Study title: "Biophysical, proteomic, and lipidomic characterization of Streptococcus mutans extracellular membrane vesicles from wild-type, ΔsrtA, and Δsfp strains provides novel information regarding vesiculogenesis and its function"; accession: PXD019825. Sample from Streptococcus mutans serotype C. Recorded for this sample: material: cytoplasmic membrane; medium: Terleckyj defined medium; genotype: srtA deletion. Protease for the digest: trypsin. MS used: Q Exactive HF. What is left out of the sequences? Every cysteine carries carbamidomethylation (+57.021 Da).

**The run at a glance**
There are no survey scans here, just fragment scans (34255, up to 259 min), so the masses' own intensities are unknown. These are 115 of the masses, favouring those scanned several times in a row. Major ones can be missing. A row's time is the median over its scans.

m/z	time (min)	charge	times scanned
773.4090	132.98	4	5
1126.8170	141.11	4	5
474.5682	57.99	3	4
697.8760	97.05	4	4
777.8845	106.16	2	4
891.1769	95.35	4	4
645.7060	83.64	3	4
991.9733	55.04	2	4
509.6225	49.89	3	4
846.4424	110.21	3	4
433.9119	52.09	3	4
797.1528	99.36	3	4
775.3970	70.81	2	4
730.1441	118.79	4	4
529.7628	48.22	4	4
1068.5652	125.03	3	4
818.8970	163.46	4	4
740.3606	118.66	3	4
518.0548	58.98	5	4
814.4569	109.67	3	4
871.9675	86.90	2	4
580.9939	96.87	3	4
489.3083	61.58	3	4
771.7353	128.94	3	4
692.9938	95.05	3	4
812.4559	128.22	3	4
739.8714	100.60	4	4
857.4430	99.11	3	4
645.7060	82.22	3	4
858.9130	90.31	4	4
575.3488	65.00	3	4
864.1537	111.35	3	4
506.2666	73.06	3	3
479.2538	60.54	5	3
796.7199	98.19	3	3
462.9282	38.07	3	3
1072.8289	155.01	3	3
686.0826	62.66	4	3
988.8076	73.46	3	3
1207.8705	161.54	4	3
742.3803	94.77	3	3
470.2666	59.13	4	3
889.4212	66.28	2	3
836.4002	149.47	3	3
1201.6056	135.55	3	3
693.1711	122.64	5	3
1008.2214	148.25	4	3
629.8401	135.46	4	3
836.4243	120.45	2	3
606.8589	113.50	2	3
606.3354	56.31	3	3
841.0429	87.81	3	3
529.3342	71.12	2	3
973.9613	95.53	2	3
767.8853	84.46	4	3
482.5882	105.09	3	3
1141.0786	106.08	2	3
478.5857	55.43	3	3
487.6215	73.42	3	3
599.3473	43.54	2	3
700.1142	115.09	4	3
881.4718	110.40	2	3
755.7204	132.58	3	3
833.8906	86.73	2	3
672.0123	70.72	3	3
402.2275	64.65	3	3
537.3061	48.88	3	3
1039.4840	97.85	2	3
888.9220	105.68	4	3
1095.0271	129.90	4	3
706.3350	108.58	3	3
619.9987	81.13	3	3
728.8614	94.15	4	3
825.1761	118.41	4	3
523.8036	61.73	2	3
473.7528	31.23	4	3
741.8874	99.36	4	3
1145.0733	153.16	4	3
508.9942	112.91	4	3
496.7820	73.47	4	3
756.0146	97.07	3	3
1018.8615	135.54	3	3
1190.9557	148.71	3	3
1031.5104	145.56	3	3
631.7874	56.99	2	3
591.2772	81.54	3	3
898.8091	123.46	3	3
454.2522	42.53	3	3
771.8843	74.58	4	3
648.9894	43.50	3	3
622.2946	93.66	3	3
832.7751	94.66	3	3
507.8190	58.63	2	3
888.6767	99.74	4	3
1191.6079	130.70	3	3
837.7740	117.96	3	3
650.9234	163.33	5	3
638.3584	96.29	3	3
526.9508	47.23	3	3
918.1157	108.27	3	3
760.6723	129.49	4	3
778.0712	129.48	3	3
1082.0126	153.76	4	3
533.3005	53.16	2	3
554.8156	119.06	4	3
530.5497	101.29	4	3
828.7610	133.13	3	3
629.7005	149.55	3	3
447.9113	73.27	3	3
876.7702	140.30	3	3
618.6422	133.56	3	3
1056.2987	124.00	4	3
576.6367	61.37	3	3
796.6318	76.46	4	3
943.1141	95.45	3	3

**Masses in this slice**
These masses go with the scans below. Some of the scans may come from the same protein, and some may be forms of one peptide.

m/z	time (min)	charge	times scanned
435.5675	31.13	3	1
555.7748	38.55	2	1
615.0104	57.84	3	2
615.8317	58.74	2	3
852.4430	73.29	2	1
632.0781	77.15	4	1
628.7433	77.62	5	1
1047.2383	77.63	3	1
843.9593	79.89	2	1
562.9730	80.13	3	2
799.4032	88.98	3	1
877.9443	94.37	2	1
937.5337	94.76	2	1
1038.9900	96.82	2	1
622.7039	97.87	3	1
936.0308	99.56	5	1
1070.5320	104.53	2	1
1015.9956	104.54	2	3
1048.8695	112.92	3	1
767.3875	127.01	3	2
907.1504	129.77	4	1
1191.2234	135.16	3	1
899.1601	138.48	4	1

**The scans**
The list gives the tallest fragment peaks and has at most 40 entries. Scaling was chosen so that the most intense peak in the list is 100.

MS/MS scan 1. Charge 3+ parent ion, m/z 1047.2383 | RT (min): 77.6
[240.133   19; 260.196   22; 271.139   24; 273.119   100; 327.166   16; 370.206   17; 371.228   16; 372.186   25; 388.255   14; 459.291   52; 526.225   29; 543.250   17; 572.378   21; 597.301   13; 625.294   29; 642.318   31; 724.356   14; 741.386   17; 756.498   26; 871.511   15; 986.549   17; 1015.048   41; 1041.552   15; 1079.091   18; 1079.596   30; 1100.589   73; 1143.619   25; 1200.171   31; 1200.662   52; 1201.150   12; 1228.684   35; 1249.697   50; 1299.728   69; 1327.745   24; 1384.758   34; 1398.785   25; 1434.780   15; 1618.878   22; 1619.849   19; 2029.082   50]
Assignments: 260.20: y2, 388.26: y3, 459.29: y4, 572.38: y5, 756.50: y7, 871.51: y8, 986.55: y9, 1100.59: y10, 1228.68: y11, 1299.73: y12, 1398.79: y13, 1618.88: y15, 2029.08: y19, 1015.05: y19²⁺, 1079.09: y20²⁺, 1143.62: y21²⁺, 1200.17: y22²⁺, 1249.70: y23²⁺, 1327.75: y25²⁺, 1384.76: y26²⁺, 273.12: b3, 372.19: b4, 543.25: b6, 642.32: b7, 741.39: b8, 371.23: y3-NH3, 526.23: b6-NH3, 625.29: b7-NH3, 724.36: b8-NH3, 1041.55: precursor-NH3³⁺, 271.14: internal VNG, 370.21: internal VNGV, 1079.60: y20²⁺+i, 1200.66: y22²⁺+i
Top hit: SGQVNGVVLEKPIAEGYVAKNDDLAIAQIK
Match confidence: confident, 99%

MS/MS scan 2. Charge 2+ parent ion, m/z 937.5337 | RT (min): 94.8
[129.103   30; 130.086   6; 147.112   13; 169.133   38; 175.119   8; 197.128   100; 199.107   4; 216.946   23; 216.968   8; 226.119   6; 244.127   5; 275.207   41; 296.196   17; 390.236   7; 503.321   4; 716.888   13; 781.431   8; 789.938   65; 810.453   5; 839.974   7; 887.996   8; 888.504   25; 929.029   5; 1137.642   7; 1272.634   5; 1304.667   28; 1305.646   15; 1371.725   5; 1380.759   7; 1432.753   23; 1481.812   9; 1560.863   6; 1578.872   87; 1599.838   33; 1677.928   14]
Assignments: 147.11: y1, 275.21: y2, 390.24: y3, 503.32: y4, 1137.64: y10, 1380.76: y13, 1481.81: y14, 1578.87: y15, 789.94: y15²⁺, 1677.93: y16, 888.00: y17²⁺, 197.13: b2, 296.20: b3, 1371.73: b14, 1599.84: b16, 129.10: y1-H2O, 130.09: y1-NH3, 1560.86: y15-H2O, 781.43: y15-NH3²⁺, 169.13: a2, 929.03: precursor-NH3²⁺, 199.11: internal PT, 244.13: internal DK
Top hit: VPVPTGSVTELVAVLDKK + a sodium ion in place of a proton (+21.982 Da) (site open)
Match confidence: fairly confident, 90%

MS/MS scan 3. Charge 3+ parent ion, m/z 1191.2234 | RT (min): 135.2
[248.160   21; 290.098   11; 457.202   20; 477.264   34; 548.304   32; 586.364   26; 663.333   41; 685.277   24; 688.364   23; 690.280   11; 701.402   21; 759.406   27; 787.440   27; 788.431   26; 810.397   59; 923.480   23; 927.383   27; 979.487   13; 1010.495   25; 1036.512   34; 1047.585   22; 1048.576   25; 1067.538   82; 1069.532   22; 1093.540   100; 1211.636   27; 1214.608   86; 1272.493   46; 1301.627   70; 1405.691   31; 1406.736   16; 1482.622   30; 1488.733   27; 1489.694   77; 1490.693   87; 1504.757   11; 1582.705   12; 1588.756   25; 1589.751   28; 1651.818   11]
Assignments: 248.16: y2, 477.26: y4, 548.30: y5, 663.33: y6, 810.40: y7, 923.48: y8, 1010.50: y9, 1067.54: y10, 1214.61: y11, 1301.63: y12, 1489.69: y14, 1588.76: y15, 457.20: b5, 927.38: b9, 1272.49: b12, 1482.62: b14, 1036.51: y20-H2O²⁺, 1093.54: y21-NH3²⁺, 690.28: b7-NH3, 290.10: internal SSD, 1490.69: y14+i, 1589.75: y15+i
Top hit: AAANESYGYTEDPIVSSDIVGMSFGSLFDATQTK
Match confidence: fairly confident, 90%

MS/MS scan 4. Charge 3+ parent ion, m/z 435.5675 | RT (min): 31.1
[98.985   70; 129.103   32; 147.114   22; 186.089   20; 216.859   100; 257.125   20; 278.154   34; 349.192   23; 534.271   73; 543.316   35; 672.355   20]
Assignments: 147.11: y1, 278.15: y2, 349.19: y3, 534.27: y5, 543.32: b5, 672.36: b6, 129.10: y1-H2O, 186.09: internal NA, 257.13: internal NAA
Top hit: KVTVDEVNAAMK
Match confidence: confident, 99%

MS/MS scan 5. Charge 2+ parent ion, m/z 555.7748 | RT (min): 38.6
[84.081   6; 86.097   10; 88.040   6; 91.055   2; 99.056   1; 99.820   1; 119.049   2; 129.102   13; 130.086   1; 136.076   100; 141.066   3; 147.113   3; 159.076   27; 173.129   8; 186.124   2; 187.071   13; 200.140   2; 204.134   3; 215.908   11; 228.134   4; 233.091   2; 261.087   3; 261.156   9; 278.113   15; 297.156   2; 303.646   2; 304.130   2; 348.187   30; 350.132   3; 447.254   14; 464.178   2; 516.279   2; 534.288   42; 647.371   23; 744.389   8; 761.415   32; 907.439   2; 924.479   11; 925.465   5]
Assignments: 147.11: y1, 204.13: y2, 261.16: y3, 348.19: y4, 447.25: y5, 534.29: y6, 647.37: y7, 761.42: y8, 924.48: y9, 187.07: b2, 350.13: b3, 464.18: b4, 129.10: y1-H2O, 130.09: y1-NH3, 186.12: y2-H2O, 516.28: y6-H2O, 744.39: y8-NH3, 88.04: a1, 159.08: a2, 200.14: internal NL-CO, 228.13: internal NL, 278.11: internal YN, 84.08: K-NH3 immonium, 86.10: L/I immonium, 136.08: Y immonium
Top hit: DAYNLSVSGGK
Match confidence: confident, 99%

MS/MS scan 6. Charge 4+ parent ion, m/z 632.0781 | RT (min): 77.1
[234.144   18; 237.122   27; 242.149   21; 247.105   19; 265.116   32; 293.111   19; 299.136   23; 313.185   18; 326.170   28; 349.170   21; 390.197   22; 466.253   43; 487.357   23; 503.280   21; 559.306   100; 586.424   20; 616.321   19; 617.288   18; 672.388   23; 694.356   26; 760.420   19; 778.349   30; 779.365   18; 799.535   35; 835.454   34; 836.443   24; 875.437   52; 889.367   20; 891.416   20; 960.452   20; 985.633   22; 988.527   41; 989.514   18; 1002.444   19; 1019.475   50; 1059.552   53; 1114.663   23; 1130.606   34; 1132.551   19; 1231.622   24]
Assignments: 487.36: y4, 586.42: y5, 799.54: y7, 985.63: y9, 1019.48: b17²⁺, 617.29: b5-NH3
Top hit: QKVYDFSDTYYESVNVVIVKK at M+1
Match confidence: fairly confident, 85%
Next best: anything else - doubtful, 15%

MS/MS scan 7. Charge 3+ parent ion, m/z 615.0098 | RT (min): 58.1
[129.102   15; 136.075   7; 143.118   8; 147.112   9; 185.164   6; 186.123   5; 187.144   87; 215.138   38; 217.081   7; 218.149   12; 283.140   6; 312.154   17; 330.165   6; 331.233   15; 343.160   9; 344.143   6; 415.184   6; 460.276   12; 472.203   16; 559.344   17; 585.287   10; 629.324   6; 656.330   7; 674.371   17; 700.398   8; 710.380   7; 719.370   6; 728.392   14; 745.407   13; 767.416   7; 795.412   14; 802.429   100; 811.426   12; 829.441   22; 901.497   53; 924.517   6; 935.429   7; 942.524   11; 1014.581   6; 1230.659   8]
Assignments: 147.11: y1, 218.15: y2, 331.23: y3, 460.28: y4, 559.34: y5, 674.37: y6, 745.41: y7, 802.43: y8, 901.50: y9, 1014.58: y10, 1230.66: y12, 215.14: b2, 728.39: b7, 829.44: b8, 942.52: b9, 129.10: y1-H2O, 710.38: b7-H2O, 811.43: b8-H2O, 924.52: b9-H2O, 187.14: a2, 700.40: a7, 186.12: internal GK, 217.08: internal DT, 312.15: internal DTI-H2O, 330.17: internal DTI, 343.16: internal VGAD, 344.14: internal DVE, 415.18: internal ADVE
Top hit: TLVNGKDTIVGADVEIAK
Match confidence: confident, 99%

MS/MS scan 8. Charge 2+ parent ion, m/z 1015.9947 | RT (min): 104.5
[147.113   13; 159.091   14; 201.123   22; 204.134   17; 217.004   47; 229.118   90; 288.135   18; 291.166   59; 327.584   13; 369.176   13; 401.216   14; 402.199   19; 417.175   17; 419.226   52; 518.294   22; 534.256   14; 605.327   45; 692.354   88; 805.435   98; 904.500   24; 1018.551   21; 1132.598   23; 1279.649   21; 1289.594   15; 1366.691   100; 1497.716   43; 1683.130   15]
Assignments: 147.11: y1, 204.13: y2, 291.17: y3, 419.23: y4, 518.29: y5, 605.33: y6, 692.35: y7, 805.44: y8, 904.50: y9, 1018.55: y10, 1132.60: y11, 1279.65: y12, 1366.69: y13, 1497.72: y14, 229.12: b2, 534.26: b5, 401.22: y4-H2O, 402.20: y4-NH3, 201.12: a2
Top hit: VEFSAMSFNNVLSSVQSGK
Match confidence: confident, 99%

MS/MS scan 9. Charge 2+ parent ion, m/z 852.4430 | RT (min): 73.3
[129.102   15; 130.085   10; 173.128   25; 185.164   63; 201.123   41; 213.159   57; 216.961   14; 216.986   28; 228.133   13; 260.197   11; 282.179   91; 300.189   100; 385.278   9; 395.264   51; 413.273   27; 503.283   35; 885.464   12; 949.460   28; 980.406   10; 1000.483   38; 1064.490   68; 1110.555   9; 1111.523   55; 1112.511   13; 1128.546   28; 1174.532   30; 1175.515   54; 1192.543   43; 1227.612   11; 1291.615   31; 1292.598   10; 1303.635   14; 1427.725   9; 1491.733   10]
Assignments: 260.20: y2, 503.28: y4, 949.46: y8, 1064.49: y9, 1192.54: y10, 1291.62: y11, 1491.73: y13, 213.16: b2, 300.19: b3, 413.27: b4, 129.10: y1-H2O, 130.09: y1-NH3, 885.46: y8-CH4SO, 1000.48: y9-CH4SO, 1128.55: y10-CH4SO, 1174.53: y10-H2O, 1175.52: y10-NH3, 1227.61: y11-CH4SO, 1427.73: y13-CH4SO, 282.18: b3-H2O, 395.26: b4-H2O, 185.16: a2, 385.28: a4, 173.13: internal SL-CO, 201.12: internal SL, 228.13: internal VQ
Top hit: IVSLVQN[+0.9840]GEM[+15.9949]INELK
Match confidence: confident, 99%

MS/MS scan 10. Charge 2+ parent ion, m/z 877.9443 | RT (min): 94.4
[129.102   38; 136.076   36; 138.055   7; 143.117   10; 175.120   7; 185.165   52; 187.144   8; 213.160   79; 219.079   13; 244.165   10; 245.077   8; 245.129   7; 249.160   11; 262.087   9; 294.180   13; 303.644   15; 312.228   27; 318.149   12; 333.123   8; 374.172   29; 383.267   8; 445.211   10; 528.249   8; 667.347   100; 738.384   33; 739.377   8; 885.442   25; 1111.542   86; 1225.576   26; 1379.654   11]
Assignments: 294.18: y2, 667.35: y5, 738.38: y6, 885.44: y7, 1111.54: y9, 1225.58: y10, 213.16: b2, 312.23: b3, 383.27: b4, 129.10: y1-H2O, 1379.65: y12-CH4SO, 185.17: a2, 219.08: internal AM[+15.9949], 245.13: internal PF, 262.09: internal M[+15.9949]N, 318.15: internal VAM[+15.9949], 333.12: internal AM[+15.9949]N, 374.17: internal PEF
Top hit: IVVAM[+15.9949]NPEFAPFEFK
Match confidence: confident, 99%

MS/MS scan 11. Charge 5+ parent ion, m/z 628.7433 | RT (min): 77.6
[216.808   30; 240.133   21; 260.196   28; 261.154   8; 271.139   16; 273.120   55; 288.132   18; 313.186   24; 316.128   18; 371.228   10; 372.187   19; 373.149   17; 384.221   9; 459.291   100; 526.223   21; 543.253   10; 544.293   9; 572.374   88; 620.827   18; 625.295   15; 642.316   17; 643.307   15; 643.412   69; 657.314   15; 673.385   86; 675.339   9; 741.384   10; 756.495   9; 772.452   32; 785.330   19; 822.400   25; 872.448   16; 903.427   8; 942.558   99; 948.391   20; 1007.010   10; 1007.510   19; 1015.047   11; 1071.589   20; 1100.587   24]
The same neutral mass as scan 1, in a different charge state and at about the same time. Shared peaks include that scan's b7, b8, y2, y4, y5, y7, y10 and y19²⁺.
Assignments: 260.20: y2, 459.29: y4, 572.37: y5, 643.41: y6, 756.50: y7, 1100.59: y10, 1015.05: y19²⁺, 273.12: b3, 372.19: b4, 543.25: b6, 642.32: b7, 741.38: b8, 371.23: y3-NH3, 526.22: b6-NH3, 625.30: b7-NH3, 271.14: internal VNG, 313.19: internal IAQ, 384.22: internal AIAQ
Top hit: SGQVNGVVLEKPIAEGYVAKNDDLAIAQIK
Match confidence: fairly confident, 90%

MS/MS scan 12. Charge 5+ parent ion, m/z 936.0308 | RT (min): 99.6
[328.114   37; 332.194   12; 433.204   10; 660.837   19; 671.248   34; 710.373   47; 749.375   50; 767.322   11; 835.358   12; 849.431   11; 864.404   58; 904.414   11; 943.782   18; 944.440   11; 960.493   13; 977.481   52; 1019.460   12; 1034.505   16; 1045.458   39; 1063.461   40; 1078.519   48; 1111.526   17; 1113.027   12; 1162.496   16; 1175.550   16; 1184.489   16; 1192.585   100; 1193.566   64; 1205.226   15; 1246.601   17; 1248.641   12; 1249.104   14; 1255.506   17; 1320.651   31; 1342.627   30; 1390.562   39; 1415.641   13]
Assignments: nothing assigned
Top hit: unassigned

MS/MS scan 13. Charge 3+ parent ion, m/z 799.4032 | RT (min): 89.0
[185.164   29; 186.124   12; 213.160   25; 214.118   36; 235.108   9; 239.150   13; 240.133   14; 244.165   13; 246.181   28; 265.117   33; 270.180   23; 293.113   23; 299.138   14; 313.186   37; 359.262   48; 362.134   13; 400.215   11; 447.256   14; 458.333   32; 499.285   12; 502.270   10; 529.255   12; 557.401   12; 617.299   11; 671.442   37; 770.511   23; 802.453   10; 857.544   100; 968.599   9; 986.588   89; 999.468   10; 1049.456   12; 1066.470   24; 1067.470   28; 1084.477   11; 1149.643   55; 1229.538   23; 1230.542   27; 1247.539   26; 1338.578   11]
Assignments: 246.18: y2, 359.26: y3, 458.33: y4, 557.40: y5, 671.44: y6, 770.51: y7, 857.54: y8, 986.59: y9, 1149.64: y10, 1084.48: b9, 1247.54: b10, 239.15: b2-H2O, 240.13: b2-NH3, 502.27: b4-NH3, 617.30: b5-NH3, 1066.47: b9-H2O, 1067.47: b9-NH3, 1229.54: b10-H2O, 1230.54: b10-NH3, 185.16: internal VI-CO, 186.12: internal VN-CO, 213.16: internal VI, 214.12: internal VN, 235.11: internal FS, 265.12: internal TY, 293.11: internal YE, 313.19: internal VNV, 400.22: internal SVNV
Top hit: QKVYDFSDTYYESVNVVIVK
Match confidence: confident, 99%

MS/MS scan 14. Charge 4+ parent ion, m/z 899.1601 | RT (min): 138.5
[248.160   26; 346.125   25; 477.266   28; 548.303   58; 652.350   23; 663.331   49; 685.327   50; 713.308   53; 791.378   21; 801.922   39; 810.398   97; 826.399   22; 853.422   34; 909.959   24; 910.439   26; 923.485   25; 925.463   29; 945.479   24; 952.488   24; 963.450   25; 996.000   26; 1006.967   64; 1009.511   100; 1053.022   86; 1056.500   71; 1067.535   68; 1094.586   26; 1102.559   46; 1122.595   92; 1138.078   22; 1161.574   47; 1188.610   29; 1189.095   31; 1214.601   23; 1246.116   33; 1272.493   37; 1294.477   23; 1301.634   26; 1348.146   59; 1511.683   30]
Assignments: nothing assigned
Top hit: no reliable match

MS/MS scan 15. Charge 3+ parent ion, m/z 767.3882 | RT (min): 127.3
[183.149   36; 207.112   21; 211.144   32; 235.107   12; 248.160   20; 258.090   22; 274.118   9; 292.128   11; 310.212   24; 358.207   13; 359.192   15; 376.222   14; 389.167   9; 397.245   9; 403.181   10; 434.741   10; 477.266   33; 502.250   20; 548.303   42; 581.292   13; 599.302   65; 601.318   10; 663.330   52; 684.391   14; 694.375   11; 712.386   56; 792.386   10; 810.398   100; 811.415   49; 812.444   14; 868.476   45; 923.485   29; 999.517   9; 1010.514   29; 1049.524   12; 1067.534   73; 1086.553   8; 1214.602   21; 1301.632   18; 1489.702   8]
Against scan 3, the neutral mass is about 1271.51 Da lighter. Shared peaks include scan 3's y6, y7, y8, y9, y10, y11, y12 and y14.
Assignments: 248.16: y2, 376.22: y3, 477.27: y4, 548.30: y5, 663.33: y6, 810.40: y7, 923.49: y8, 1010.51: y9, 1067.53: y10, 1214.60: y11, 1301.63: y12, 1489.70: y14, 211.14: b2, 310.21: b3, 397.25: b4, 599.30: b6, 712.39: b7, 868.48: b9, 999.52: b10, 1086.55: b11, 358.21: y3-H2O, 359.19: y3-NH3, 792.39: y7-H2O, 1049.52: y10-H2O, 581.29: b6-H2O, 694.38: b7-H2O, 183.15: a2, 684.39: a7, 207.11: internal SF-CO, 235.11: internal SF, 274.12: internal SFG-H2O, 292.13: internal SFG, 389.17: internal VSSD, 403.18: internal SSDI
Top hit: PIVSSDIVGMSFGSLFDATQTK
Match confidence: confident, 99%

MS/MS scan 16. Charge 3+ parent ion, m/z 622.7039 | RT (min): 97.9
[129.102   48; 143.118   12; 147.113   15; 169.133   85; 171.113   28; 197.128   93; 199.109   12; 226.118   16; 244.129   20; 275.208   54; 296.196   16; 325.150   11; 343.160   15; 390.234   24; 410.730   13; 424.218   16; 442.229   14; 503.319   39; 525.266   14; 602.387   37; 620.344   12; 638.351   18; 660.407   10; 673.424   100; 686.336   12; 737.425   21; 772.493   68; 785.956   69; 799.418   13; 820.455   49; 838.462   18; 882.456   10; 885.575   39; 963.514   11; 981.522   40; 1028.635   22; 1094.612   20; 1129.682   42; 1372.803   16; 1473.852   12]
Relative to scan 2, this peptide measures about 7.96 Da lighter. The peaks in common include that scan's b2, b3, y1, y2, y3 and y4. Shifted by that mass, divided by the ion's charge: scan 2's y10 to 1129.68, y13 to 1372.80, y14 to 1473.85, y15²⁺ to 785.96.
Assignments: 147.11: y1, 275.21: y2, 390.23: y3, 503.32: y4, 602.39: y5, 673.42: y6, 772.49: y7, 885.58: y8, 1028.64: y9, 1129.68: y10, 1372.80: y13, 1473.85: y14, 785.96: y15²⁺, 197.13: b2, 296.20: b3, 638.35: b7, 737.43: b8, 838.46: b9, 981.52: b10, 1094.61: b11, 129.10: y1-H2O, 620.34: b7-H2O, 820.46: b9-H2O, 963.51: b10-H2O, 169.13: a2, 143.12: internal VA-CO, 171.11: internal VA, 199.11: internal PT, 244.13: internal DK, 343.16: internal PTGS, 442.23: internal PTGSV
Top hit: VPVPTGSVTE[+14.0157]LVAVLDKK
Match confidence: fairly confident, 85%
Next best: anything else - doubtful, 15%

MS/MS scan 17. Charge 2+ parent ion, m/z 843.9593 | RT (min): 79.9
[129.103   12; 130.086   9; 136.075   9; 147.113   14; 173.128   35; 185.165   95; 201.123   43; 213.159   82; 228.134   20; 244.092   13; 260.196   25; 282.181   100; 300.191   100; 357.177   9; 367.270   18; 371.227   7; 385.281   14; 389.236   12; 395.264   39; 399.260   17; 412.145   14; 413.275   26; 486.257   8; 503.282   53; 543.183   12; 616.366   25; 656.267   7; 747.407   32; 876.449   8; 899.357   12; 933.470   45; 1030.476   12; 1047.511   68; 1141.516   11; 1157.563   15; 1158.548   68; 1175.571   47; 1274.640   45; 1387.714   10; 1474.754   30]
Compared with scan 9, the neutral mass is about 16.97 Da lighter. The peaks in common include scan 9's b2, b3, b4, y2 and y4. Shifted by that mass: that scan's y9 to 1047.51, y10 to 1175.57, y11 to 1274.64, y13 to 1474.75.
Assignments: 147.11: y1, 260.20: y2, 389.24: y3, 503.28: y4, 616.37: y5, 747.41: y6, 876.45: y7, 933.47: y8, 1047.51: y9, 1175.57: y10, 1274.64: y11, 1387.71: y12, 1474.75: y13, 213.16: b2, 300.19: b3, 413.28: b4, 129.10: y1-H2O, 130.09: y1-NH3, 371.23: y3-H2O, 486.26: y4-NH3, 1030.48: y9-NH3, 1157.56: y10-H2O, 1158.55: y10-NH3, 282.18: b3-H2O, 395.26: b4-H2O, 185.17: a2, 385.28: a4, 173.13: internal SL-CO, 201.12: internal SL, 228.13: internal VQ, 244.09: internal NE, 357.18: internal INE, 399.26: internal VSLV
Top hit: IVSLVQNGEMINELK
Match confidence: confident, 99%

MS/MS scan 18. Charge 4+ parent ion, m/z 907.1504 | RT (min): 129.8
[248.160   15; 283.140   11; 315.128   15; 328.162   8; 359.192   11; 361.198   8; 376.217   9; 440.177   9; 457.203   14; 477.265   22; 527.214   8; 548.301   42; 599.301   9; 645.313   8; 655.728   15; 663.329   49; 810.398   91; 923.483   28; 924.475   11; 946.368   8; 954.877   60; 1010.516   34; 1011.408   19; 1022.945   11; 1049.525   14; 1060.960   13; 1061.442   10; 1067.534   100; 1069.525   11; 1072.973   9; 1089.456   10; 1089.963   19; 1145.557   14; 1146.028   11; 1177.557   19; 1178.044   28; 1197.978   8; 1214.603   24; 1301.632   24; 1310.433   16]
Assignments: 248.16: y2, 376.22: y3, 477.27: y4, 548.30: y5, 663.33: y6, 810.40: y7, 923.48: y8, 1010.52: y9, 1067.53: y10, 1214.60: y11, 1301.63: y12, 1022.95: y19²⁺, 1177.56: y22²⁺, 328.16: b4, 457.20: b5, 359.19: y3-NH3, 645.31: y6-H2O, 1049.53: y10-H2O, 440.18: b5-NH3, 527.21: b6-NH3, 1011.41: b10-NH3, 315.13: internal ANE
Top hit: AAANESYGYTEDPIVSSDIVGM[+15.9949]SFGSLFDATQTK with a calcium ion in place of two protons (+37.947 Da) (unlocalised)
Match confidence: tentative, 40%
Next best: anything else - tentative, 60%

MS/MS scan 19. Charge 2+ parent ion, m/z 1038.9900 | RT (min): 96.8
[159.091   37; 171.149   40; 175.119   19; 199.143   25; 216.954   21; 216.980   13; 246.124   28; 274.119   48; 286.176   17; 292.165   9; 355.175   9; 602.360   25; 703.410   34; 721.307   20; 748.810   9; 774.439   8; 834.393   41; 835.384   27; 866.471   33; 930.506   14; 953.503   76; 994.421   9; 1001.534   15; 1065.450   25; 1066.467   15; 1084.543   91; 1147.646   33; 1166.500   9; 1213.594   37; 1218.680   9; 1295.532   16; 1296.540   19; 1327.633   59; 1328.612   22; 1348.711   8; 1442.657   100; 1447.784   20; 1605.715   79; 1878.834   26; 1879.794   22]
Assignments: 175.12: y1, 602.36: y5, 703.41: y6, 866.47: y7, 953.50: y8, 1084.54: y9, 1213.59: y10, 1327.63: y11, 1442.66: y12, 1605.72: y13, 1878.83: y15, 199.14: b2, 286.18: b3, 171.15: a2, 246.12: internal SW-CO, 274.12: internal SW, 159.09: W immonium
Top hit: VVSWYDNEMSYTSQLVR
Match confidence: confident, 99%
Probable co-eluting peptide: RFDNGMICATENSAVVEAPIYKEWLAK, charge 3, m/z 1038.18; its peaks: 721.31: b6, 834.39: b7, 994.42: b8, 1147.65: y9, 1166.50: b10, 1218.68: y10

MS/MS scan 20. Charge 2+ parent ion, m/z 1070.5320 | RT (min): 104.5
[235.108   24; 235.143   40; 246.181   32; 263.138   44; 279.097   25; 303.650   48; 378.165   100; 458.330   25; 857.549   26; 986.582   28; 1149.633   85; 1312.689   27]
Against scan 13, this peptide measures about 256.14 Da lighter. Shared peaks include that scan's y2, y4, y8, y9 and y10.
Assignments: 246.18: y2, 458.33: y4, 857.55: y8, 986.58: y9, 1149.63: y10, 1312.69: y11, 263.14: b2, 378.17: b3, 235.14: a2, 235.11: internal FS, 279.10: internal YD
Top hit: VYDFSDTYYESVNVVIVK
Match confidence: fairly confident, 90%

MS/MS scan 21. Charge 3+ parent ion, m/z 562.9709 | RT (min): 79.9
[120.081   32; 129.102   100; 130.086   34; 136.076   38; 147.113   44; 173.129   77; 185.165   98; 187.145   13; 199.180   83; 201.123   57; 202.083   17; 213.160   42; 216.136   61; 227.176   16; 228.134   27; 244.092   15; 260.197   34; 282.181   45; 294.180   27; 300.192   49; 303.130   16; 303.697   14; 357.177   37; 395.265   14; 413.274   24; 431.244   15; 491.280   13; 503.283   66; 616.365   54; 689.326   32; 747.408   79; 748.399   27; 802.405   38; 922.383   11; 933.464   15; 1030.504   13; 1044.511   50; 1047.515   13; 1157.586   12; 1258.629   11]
Same neutral mass as scan 17, in a different charge state and at about the same time. Recurring here: that scan's b4, y1, y2, y4, y5, y6, y8 and y9.
Assignments: 147.11: y1, 260.20: y2, 503.28: y4, 616.37: y5, 747.41: y6, 933.46: y8, 1047.52: y9, 213.16: b2, 300.19: b3, 413.27: b4, 129.10: y1-H2O, 130.09: y1-NH3, 282.18: b3-H2O, 395.27: b4-H2O, 185.17: a2, 173.13: internal SL-CO, 201.12: internal SL, 228.13: internal VQ, 244.09: internal NE, 357.18: internal INE
Top hit: IVSLVQNGEMINELK
Match confidence: fairly confident, 90%

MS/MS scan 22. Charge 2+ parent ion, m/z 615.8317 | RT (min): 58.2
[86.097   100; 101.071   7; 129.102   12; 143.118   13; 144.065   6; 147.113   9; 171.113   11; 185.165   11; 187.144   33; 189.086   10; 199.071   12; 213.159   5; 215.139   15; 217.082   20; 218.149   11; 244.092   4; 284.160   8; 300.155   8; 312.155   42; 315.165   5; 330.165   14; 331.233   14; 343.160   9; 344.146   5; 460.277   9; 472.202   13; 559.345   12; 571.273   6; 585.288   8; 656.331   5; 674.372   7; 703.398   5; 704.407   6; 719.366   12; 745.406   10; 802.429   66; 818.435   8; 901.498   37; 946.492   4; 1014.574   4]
Compared with scan 7, the neutral mass is about 612.36 Da lighter. Shared peaks include that scan's y3, y4, y5, y6, y7, y8, y9 and y10. Shifted by that mass: that scan's b8 to 217.08 (b2 here), b9 to 330.17 (b3 here).
Assignments: 147.11: y1, 218.15: y2, 331.23: y3, 460.28: y4, 559.35: y5, 674.37: y6, 745.41: y7, 802.43: y8, 901.50: y9, 1014.57: y10, 217.08: b2, 330.17: b3, 129.10: y1-H2O, 199.07: b2-H2O, 312.16: b3-H2O, 189.09: a2, 185.17: internal IV-CO, 187.14: internal TI-CO, 213.16: internal IV, 215.14: internal TI, 244.09: internal GAD, 343.16: internal VGAD, 344.15: internal DVE, 86.10: L/I immonium
Top hit: DTIVGADVEIAK
Match confidence: confident, 99%

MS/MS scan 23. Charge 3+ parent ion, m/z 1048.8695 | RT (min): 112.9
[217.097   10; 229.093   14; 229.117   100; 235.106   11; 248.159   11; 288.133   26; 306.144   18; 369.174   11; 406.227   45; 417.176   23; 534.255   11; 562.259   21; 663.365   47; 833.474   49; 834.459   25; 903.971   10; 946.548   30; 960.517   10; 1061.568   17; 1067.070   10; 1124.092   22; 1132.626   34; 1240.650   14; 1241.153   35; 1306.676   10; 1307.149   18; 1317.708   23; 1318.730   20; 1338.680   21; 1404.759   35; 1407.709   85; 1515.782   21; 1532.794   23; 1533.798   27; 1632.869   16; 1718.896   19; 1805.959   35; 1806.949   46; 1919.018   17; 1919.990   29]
Compared with scan 8, this peptide measures about 1113.61 Da heavier. Shared peaks include that scan's b2 and b5. Shifted by that mass: that scan's y3 to 1404.76 (y15 here), y7 to 1805.96 (y19 here), y8 to 1919.02 (y20 here).
Assignments: 248.16: y2, 406.23: y4, 663.37: y7, 833.47: y9, 946.55: y10, 1061.57: y11, 1132.63: y12, 1317.71: y14, 1404.76: y15, 1532.79: y16, 1718.90: y18, 1805.96: y19, 1919.02: y20, 1240.65: y25²⁺, 229.12: b2, 534.26: b5, 1515.78: y16-NH3, 217.10: internal FS-H2O, 229.09: internal NN, 235.11: internal FS, 288.13: internal FSA-H2O, 306.14: internal FSA, 1241.15: y25²⁺+i, 1533.80: y16+i, 1806.95: y19+i
Top hit: VEFSAMSFNNVLSSVQSGKADIGISGISATK
Match confidence: fairly confident, 90%

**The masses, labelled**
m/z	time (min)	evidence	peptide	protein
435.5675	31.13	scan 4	KVTVDEVNAAMK	gapC
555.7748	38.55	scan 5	DAYNLSVSGGK	Transporter substrate-binding domain-containing protein (A0AAX1K4K2)
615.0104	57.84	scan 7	TLVNGKDTIVGADVEIAK	Transporter substrate-binding domain-containing protein (A0AAX1K4K2)
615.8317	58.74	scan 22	DTIVGADVEIAK	Transporter substrate-binding domain-containing protein (A0AAX1K4K2)
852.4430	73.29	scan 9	IVSLVQN[+0.9840]GEM[+15.9949]INELK	Transporter substrate-binding domain-containing protein (A0AAX1K4K2)
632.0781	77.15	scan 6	QKVYDFSDTYYESVNVVIVKK at M+1	Transporter substrate-binding domain-containing protein (A0AAX1K4K2)
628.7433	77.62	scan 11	SGQVNGVVLEKPIAEGYVAKNDDLAIAQIK	Transporter substrate-binding domain-containing protein (A0AAX1K4K2)
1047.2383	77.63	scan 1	SGQVNGVVLEKPIAEGYVAKNDDLAIAQIK	Transporter substrate-binding domain-containing protein (A0AAX1K4K2)
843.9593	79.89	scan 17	IVSLVQNGEMINELK	Transporter substrate-binding domain-containing protein (A0AAX1K4K2)
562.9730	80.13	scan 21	IVSLVQNGEMINELK	Transporter substrate-binding domain-containing protein (A0AAX1K4K2)
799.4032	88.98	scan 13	QKVYDFSDTYYESVNVVIVK	Transporter substrate-binding domain-containing protein (A0AAX1K4K2)
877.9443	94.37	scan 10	IVVAM[+15.9949]NPEFAPFEFK	Transporter substrate-binding domain-containing protein (A0AAX1K4K2)
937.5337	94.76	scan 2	VPVPTGSVTELVAVLDKK, carrying a sodium ion in place of a proton (+21.982 Da) at an undetermined site	gapC
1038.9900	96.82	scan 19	VVSWYDNEMSYTSQLVR	gapC
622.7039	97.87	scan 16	VPVPTGSVTE[+14.0157]LVAVLDKK	gapC
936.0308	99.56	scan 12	unassigned	-
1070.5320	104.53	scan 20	VYDFSDTYYESVNVVIVK	Transporter substrate-binding domain-containing protein (A0AAX1K4K2)
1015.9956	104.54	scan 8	VEFSAMSFNNVLSSVQSGK	Transporter substrate-binding domain-containing protein (A0AAX1K4K2)
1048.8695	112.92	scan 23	VEFSAMSFNNVLSSVQSGKADIGISGISATK	Transporter substrate-binding domain-containing protein (A0AAX1K4K2)
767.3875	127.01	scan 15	PIVSSDIVGMSFGSLFDATQTK	gapC
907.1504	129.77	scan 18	AAANESYGYTEDPIVSSDIVGM[+15.9949]SFGSLFDATQTK with a calcium ion in place of two protons (+37.947 Da) (unlocalised) (only a guess)	gapC, if the peptide is right
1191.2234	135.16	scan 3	AAANESYGYTEDPIVSSDIVGMSFGSLFDATQTK	gapC
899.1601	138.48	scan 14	unassigned	-

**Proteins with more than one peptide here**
- Scans 1, 5, 6, 7, 8, 9, 10, 11, 13, 17, 20, 21, 22 and 23: 11 peptides of Transporter substrate-binding domain-containing protein (IGS65_004050, A0AAX1K4K2). These scans cover residues 41-73, 83-113, 116-136, 174-218 and 261-271 of its 271 residues.
- Scans 2, 3, 4, 15, 16 and 19: 5 peptides of Glyceraldehyde-3-phosphate dehydrogenase (gapC, Q8DVV3). These scans cover residues 237-299 and 311-327 of its 337 residues. Scan 18 may belong here too.